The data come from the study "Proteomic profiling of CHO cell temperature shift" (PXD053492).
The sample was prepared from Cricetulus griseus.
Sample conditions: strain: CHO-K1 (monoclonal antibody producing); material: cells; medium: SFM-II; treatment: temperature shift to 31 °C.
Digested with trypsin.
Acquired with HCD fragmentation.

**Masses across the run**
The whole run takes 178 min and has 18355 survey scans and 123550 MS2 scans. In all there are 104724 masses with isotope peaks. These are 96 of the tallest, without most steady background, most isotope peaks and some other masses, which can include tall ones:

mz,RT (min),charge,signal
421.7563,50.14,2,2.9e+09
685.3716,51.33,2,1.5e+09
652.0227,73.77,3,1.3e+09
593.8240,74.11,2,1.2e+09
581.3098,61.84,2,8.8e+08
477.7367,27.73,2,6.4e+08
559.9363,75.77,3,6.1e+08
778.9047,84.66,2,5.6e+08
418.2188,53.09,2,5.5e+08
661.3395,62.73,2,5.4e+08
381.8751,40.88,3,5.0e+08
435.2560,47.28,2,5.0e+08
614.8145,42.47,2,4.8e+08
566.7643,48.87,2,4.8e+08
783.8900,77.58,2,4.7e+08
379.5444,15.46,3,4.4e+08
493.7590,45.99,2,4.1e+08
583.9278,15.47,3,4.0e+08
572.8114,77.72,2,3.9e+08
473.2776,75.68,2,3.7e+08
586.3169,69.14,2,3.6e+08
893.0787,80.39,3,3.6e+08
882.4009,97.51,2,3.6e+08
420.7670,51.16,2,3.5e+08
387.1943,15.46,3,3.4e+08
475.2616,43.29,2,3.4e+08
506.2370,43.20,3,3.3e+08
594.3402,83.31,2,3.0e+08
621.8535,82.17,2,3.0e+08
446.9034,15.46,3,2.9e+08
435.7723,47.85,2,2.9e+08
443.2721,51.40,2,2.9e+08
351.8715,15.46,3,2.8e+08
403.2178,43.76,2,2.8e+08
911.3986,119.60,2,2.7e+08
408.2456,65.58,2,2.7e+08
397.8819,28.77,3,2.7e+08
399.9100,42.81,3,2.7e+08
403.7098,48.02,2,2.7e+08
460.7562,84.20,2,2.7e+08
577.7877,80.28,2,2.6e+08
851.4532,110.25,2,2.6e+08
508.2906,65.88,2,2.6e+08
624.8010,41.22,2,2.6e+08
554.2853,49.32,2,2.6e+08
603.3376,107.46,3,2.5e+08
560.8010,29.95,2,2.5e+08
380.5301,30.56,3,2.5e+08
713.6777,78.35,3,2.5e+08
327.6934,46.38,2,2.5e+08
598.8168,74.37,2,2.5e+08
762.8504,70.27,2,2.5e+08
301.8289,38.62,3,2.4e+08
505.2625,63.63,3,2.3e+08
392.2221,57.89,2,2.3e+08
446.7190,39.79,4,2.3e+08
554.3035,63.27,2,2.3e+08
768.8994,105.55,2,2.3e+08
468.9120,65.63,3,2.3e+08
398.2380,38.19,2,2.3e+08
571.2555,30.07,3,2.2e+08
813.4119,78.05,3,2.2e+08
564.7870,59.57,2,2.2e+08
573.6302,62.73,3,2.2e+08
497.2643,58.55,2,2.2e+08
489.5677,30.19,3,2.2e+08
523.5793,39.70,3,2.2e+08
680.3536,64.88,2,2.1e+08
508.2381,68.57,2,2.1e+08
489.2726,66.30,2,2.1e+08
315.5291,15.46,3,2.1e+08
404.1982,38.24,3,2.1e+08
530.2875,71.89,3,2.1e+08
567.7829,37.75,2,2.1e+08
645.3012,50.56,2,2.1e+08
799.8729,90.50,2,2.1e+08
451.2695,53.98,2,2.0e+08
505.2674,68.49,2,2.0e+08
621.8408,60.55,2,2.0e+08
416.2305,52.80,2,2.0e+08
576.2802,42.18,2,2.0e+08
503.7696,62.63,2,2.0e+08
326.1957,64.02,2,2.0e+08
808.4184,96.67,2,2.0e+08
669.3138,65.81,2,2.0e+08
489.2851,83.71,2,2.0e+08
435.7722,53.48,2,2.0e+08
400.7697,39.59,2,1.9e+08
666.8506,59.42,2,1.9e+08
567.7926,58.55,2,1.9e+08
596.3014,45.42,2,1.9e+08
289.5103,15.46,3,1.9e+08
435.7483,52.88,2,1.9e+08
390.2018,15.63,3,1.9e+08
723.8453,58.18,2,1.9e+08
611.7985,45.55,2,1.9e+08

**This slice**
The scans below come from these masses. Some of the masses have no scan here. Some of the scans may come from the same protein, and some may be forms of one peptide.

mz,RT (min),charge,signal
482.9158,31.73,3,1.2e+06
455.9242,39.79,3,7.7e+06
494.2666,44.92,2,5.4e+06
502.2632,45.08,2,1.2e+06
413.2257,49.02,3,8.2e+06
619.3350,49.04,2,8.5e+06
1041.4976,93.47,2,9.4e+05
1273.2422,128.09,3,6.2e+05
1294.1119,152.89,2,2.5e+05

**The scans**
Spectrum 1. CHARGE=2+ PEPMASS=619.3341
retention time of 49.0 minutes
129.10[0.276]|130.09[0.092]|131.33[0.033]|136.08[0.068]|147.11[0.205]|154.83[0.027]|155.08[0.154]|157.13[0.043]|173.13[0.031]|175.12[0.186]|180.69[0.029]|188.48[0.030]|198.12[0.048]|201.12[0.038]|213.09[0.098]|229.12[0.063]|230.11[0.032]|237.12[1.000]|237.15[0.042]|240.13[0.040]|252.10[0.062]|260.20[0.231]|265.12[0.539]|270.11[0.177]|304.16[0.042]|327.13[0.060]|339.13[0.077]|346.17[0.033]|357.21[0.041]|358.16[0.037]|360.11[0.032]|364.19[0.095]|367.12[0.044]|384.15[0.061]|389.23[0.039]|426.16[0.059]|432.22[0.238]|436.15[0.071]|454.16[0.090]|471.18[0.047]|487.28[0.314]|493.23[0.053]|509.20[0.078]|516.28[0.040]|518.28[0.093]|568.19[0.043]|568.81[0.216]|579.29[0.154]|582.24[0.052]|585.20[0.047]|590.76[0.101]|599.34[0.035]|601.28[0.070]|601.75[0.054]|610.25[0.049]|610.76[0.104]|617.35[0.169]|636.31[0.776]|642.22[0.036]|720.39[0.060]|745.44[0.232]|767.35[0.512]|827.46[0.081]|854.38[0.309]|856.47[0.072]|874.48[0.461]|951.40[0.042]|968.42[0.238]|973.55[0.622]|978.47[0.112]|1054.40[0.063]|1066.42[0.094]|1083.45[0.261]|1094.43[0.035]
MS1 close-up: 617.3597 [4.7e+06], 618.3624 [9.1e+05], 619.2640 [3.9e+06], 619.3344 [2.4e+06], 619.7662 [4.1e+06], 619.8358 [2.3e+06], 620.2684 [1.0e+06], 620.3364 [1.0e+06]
Rank 1: TYVEKVEELK (almost certain)
Annotated peaks: 129.10 [y1-H2O], 130.09 [y1-NH3], 136.08 [imm. Y], 147.11 [y1], 201.12 [VE-CO internal], 229.12 [VE internal], 237.12 [a2], 260.20 [y2], 265.12 [b2], 346.17 [b3-H2O], 357.21 [VEK internal], 358.16 [VEE internal], 364.19 [b3], 389.23 [y3], 487.28 [y8++], 493.23 [b4], 518.28 [y4], 568.81 [y9++], 599.34 [y5-H2O], 617.35 [y5], 720.39 [b6], 745.44 [y6], 856.47 [y7-H2O], 874.48 [y7], 973.55 [y8], 978.47 [b8]
Apparently also in the isolation window: GPDNSMGFGAER, charge 2, m/z 619.26; its peaks: 155.08 [b2], 175.12 [y1], 270.11 [b3], 384.15 [b4], 432.22 [y4], 471.18 [b5], 579.29 [y5], 636.31 [y6], 767.35 [y7], 854.38 [y8], 968.42 [y9], 1083.45 [y10]

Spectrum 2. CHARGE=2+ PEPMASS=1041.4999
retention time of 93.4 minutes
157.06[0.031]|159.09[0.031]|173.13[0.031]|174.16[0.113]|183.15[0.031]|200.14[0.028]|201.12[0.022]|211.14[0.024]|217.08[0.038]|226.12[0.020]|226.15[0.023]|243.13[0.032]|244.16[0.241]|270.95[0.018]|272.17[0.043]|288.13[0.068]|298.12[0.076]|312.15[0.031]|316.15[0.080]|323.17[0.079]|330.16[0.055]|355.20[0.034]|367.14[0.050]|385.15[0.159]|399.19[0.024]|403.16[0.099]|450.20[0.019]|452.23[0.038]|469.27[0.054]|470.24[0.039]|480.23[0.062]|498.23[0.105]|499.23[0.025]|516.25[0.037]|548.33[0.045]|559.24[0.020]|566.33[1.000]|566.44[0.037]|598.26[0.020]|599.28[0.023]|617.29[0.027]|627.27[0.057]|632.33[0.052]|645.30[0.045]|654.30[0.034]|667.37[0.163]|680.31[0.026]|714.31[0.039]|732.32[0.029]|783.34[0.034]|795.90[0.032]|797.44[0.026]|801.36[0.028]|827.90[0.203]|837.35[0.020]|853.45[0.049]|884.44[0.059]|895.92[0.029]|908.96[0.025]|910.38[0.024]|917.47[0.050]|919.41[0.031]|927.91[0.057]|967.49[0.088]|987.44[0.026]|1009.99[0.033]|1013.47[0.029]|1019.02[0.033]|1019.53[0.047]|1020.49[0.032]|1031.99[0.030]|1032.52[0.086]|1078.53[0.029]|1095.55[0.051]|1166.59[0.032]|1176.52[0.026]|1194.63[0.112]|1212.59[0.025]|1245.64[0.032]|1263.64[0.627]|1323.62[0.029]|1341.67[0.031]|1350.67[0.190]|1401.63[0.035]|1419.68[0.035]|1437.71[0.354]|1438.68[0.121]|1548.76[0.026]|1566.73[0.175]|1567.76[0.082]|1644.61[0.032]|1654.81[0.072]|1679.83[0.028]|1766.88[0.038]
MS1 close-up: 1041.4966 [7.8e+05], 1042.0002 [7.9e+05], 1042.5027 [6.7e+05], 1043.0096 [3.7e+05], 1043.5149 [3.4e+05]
Rank 1: EWSLESSPAQNWTPPQPK (almost certain)
Annotated peaks: 159.09 [imm. W], 173.13 [SL-CO internal], 201.12 [SL internal], 217.08 [ES internal], 226.12 [PQ internal], 226.15 [y2-H2O], 243.13 [LE internal], 244.16 [y2], 288.13 [a2], 298.12 [b2-H2O], 312.15 [SLE-H2O internal], 323.17 [PPQ internal], 330.16 [SLE internal], 355.20 [y3-NH3], 385.15 [b3-H2O], 403.16 [b3], 469.27 [y4], 498.23 [b4-H2O], 499.23 [NWTP internal], 516.25 [b4], 566.33 [y5], 627.27 [b5-H2O], 632.33 [y11++], 667.37 [y6], 714.31 [b6-H2O], 732.32 [b6], 853.45 [y7], 967.49 [y8], 987.44 [b9], 1078.53 [y9-NH3], 1095.55 [y9], 1166.59 [y10], 1245.64 [y11-H2O], 1263.64 [y11], 1350.67 [y12], 1419.68 [y13-H2O], 1437.71 [y13], 1548.76 [y14-H2O], 1566.73 [y14], 1679.83 [y15], 1766.88 [y16]

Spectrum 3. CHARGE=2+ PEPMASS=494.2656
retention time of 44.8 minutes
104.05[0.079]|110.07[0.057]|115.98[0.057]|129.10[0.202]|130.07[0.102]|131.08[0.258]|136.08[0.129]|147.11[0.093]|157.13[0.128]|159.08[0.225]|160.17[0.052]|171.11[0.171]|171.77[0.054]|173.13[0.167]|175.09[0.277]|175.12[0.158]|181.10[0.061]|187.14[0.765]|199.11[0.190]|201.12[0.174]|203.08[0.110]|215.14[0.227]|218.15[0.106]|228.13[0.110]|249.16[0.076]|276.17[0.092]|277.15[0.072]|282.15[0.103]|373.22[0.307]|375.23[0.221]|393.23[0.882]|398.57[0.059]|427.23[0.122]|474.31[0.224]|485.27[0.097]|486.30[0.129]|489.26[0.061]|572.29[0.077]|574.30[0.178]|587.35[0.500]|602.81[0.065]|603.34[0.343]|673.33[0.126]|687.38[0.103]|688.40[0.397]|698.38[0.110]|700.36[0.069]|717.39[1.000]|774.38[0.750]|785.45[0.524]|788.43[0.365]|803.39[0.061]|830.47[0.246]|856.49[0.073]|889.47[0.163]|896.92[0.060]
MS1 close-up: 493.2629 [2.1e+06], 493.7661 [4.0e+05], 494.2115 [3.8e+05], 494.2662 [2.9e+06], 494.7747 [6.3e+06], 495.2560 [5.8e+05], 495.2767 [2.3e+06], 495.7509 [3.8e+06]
Rank 1: MAPTTIPTR (almost certain)
Annotated peaks: 104.05 [imm. M], 175.09 [a2], 175.12 [y1], 203.08 [b2], 276.17 [y2], 373.22 [y3], 393.23 [y7++], 486.30 [y4], 587.35 [y5], 688.40 [y6], 785.45 [y7], 856.49 [y8]

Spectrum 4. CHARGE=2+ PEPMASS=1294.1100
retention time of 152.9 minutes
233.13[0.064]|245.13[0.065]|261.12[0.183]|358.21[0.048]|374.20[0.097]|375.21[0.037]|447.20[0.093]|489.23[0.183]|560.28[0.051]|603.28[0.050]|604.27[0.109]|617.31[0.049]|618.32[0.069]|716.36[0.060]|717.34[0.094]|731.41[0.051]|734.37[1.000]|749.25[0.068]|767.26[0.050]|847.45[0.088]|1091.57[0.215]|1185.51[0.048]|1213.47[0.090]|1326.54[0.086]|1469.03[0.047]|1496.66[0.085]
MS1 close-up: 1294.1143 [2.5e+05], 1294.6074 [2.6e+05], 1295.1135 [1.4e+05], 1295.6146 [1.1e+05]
Rank 1: EQSDFC(cam)PWYIGLPFIPYLDNL (highly likely)
Annotated peaks: 233.13 [PY-CO internal], 245.13 [PF internal], 261.12 [PY internal], 358.21 [LPF internal], 374.20 [IPY internal], 447.20 [PWY internal], 489.23 [PYLD internal], 560.28 [PWYI internal], 603.28 [PYLDN internal], 617.31 [PWYIG internal], 716.36 [y6-H2O], 717.34 [y6-NH3], 731.41 [PFIPYL internal], 734.37 [y6], 749.25 [b6-H2O], 767.26 [b6], 847.45 [y7], 1091.57 [y9], 1326.54 [b10], 1496.66 [b12]

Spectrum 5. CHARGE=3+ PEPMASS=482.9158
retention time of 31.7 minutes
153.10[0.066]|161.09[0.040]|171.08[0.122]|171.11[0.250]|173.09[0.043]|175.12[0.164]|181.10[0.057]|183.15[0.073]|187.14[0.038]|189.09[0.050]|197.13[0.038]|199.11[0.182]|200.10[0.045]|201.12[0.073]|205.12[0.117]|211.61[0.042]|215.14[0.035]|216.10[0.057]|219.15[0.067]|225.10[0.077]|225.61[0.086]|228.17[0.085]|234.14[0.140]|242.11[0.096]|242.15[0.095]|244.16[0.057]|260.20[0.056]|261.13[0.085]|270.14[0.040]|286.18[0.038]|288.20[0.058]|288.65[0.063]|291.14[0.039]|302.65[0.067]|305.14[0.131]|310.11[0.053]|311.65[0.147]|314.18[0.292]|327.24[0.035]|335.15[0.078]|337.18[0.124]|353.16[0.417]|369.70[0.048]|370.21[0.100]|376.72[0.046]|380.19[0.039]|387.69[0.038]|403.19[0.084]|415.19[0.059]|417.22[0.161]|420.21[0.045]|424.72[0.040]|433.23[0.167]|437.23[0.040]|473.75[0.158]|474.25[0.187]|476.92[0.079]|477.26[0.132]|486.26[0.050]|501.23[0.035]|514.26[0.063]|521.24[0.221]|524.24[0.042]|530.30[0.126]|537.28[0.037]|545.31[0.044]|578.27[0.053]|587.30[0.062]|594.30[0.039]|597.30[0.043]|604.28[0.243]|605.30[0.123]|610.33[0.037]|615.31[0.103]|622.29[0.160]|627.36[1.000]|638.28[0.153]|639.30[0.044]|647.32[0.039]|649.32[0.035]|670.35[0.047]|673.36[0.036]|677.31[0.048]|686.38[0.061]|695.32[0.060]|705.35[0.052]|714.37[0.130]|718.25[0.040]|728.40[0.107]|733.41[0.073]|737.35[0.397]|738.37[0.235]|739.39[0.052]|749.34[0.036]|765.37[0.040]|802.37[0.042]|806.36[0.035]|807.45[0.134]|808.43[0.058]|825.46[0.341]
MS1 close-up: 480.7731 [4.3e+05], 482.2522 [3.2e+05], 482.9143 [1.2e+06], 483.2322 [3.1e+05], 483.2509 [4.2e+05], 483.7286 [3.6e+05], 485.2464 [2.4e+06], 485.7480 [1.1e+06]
Rank 1: HSQPATPTPLQNR (almost certain)
Annotated peaks: 171.11 [TP-CO internal], 173.09 [AT internal], 175.12 [y1], 181.10 [TP-H2O internal], 199.11 [TP internal], 216.10 [SQ internal], 225.10 [b2], 225.61 [b4++], 242.15 [LQ internal], 261.13 [b5++], 270.14 [PAT internal], 302.65 [b6-H2O++], 311.65 [b6++], 314.18 [y5++], 335.15 [b3-H2O], 353.16 [b3], 417.22 [y3], 437.23 [y12+++], 476.92 [precursor-H2O+++], 477.26 [precursor-H2O+++ M+1], 521.24 [b5], 530.30 [y4], 594.30 [a6], 604.28 [b6-H2O], 610.33 [y5-NH3], 622.29 [b6], 627.36 [y5], 728.40 [y6], 802.37 [b8-H2O], 807.45 [y7-H2O], 808.43 [y7-NH3], 825.46 [y7]

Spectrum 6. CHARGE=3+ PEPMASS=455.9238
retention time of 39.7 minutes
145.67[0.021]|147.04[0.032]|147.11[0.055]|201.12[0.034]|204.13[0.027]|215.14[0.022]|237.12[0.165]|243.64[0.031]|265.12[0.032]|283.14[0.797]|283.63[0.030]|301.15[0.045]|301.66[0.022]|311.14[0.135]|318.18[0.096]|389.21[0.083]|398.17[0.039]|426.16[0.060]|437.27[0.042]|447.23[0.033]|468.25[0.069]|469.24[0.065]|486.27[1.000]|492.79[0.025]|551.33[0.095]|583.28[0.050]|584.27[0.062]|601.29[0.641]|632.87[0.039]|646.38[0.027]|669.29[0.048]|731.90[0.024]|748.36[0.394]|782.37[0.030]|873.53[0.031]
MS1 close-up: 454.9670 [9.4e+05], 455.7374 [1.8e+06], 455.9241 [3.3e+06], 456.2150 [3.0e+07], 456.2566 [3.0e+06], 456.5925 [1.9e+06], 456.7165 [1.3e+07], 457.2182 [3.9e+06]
Against scan 1, this peptide measures about 128.10 Da heavier. The peaks in common include scan 1's b2 and y1. Shifted by that mass, divided by the ion's charge: that scan's y4 to 646.38 (y5 here), y8++ to 551.33 (y9++ here), y9++ to 632.87 (y10++ here).
Rank 1: TYVEKVEELKK (highly likely)
Annotated peaks: 147.11 [y1], 237.12 [a2], 265.12 [b2], 437.27 [y7++], 492.79 [y8-H2O++], 551.33 [y9++], 632.87 [y10++], 646.38 [y5]
Apparently also in the isolation window: YFDPANGK, charge 2, m/z 456.22; its peaks: 204.13 [y2], 311.14 [b2], 318.18 [y3], 389.21 [y4], 426.16 [b3], 486.27 [y5], 601.29 [y6], 748.36 [y7]

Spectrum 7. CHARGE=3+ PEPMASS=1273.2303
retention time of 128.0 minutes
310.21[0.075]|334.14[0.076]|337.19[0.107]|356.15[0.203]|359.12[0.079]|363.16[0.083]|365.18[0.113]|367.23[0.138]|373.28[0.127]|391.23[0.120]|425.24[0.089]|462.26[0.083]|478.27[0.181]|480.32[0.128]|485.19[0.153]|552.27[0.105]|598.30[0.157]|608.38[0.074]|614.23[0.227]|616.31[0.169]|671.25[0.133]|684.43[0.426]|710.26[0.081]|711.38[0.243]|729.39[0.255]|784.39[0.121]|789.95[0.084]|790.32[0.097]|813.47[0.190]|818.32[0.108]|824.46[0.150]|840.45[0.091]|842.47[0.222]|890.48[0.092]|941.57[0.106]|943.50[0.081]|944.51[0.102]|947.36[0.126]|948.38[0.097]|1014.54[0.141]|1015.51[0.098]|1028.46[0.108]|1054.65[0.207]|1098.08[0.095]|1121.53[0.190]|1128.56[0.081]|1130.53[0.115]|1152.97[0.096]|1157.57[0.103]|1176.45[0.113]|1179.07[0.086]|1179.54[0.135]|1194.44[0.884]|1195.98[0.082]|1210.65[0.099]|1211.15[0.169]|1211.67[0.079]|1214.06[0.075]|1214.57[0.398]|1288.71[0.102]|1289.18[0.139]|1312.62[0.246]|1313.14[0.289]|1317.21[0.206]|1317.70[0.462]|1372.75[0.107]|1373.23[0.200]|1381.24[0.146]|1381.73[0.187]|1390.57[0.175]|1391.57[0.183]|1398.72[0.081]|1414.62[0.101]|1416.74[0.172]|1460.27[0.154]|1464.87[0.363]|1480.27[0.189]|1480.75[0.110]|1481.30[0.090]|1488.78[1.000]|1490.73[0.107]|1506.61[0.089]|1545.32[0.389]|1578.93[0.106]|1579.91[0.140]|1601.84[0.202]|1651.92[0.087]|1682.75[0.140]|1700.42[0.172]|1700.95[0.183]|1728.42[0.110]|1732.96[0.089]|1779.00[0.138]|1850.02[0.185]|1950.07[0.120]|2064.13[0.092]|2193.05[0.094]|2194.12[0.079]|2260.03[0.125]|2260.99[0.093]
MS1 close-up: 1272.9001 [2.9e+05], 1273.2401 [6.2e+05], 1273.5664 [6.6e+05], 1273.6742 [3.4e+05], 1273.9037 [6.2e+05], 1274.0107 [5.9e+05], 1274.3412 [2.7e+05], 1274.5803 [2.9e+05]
Rank 1: APPPVFYN(deam)KPPEIDITC(cam)WDADPVPEEEEGFEGGD (less likely); or APPPVFYNKPPEIDITC(cam)WDADPVPEEEEGFEGGD with an M+1 precursor (less likely)
Deamidation and a 13C precursor both add about 1 Da.
Annotated peaks under the best match: 359.12 [y4-H2O], 462.26 [b5], 710.26 [y7], 840.45 [b15++], 1015.51 [b9], 1121.53 [b19++], 1176.45 [y11-H2O], 1194.44 [y11], 1214.57 [b21++], 1312.62 [b23++], 1390.57 [y13], 1391.57 [y13 M+1]

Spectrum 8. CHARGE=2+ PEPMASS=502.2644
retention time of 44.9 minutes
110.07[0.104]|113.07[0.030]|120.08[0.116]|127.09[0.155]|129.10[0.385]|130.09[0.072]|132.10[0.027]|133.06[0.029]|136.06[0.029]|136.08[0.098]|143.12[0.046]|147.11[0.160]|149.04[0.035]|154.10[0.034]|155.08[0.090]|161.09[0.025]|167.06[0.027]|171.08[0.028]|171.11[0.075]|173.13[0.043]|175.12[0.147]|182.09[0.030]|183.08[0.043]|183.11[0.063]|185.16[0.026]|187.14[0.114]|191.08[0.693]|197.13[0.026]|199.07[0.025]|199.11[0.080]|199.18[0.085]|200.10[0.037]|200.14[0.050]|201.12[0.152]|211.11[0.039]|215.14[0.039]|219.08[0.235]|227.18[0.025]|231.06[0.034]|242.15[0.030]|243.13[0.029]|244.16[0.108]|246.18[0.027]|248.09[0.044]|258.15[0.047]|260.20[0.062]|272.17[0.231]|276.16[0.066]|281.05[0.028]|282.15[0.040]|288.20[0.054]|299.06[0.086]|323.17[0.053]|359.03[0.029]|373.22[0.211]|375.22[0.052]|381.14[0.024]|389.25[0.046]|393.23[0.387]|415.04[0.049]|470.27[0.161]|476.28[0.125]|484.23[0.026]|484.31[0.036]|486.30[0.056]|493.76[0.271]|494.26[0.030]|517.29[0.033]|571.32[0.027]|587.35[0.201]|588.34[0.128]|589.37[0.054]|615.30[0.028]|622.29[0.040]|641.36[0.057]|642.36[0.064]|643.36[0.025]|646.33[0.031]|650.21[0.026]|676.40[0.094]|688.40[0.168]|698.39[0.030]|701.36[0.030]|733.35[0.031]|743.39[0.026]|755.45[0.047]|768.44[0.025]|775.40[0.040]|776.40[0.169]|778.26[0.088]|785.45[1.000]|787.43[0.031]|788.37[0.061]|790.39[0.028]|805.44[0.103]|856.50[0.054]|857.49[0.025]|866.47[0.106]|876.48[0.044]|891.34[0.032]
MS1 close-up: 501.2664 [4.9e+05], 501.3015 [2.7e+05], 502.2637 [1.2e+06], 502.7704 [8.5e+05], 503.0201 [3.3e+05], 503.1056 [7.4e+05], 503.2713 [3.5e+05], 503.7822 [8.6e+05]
Relative to scan 3, the neutral mass is about 16.00 Da heavier. Recurring here: that scan's y1, y3, y4, y5, y6, y7, y7++ and y8. Shifted by that mass: scan 3's b2 to 219.08.
Rank 1: M(ox)APTTIPTR (almost certain)
Annotated peaks: 155.08 [b2-CH4SO], 175.12 [y1], 191.08 [a2], 219.08 [b2], 373.22 [y3], 393.23 [y7++], 470.27 [precursor-CH4SO++], 486.30 [y4], 587.35 [y5], 688.40 [y6], 785.45 [y7], 856.50 [y8]

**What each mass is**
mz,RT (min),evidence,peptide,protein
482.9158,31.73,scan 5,HSQPATPTPLQNR,Drebrin (A0A061IAS8)
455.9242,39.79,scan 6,TYVEKVEELKK,Dbi
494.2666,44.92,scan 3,MAPTTIPTR,Drebrin (A0A061IAS8)
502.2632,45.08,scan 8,M(ox)APTTIPTR,Drebrin (A0A061IAS8)
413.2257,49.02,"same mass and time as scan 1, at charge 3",TYVEKVEELK,Dbi
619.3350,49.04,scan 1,TYVEKVEELK,Dbi
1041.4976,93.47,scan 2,EWSLESSPAQNWTPPQPK,Arfgap1
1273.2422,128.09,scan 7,APPPVFYN(deam)KPPEIDITC(cam)WDADPVPEEEEGFEGGD (only a guess),"Drebrin (A0A061IAS8), if the peptide is right"
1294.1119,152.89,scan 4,EQSDFC(cam)PWYIGLPFIPYLDNL,Gspt1

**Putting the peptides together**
- Scans 1 and 6: 2 peptides of Acyl-CoA-binding protein (Dbi, A0A8C2MBS2). These scans cover residues 120-130 of its 134 residues.
- Scans 3, 5 and 8: 2 peptides of Drebrin (H671_3g8828, A0A061IAS8). These scans cover residues 265-277 and 770-778 of its 1102 residues. Scan 7 may belong here too.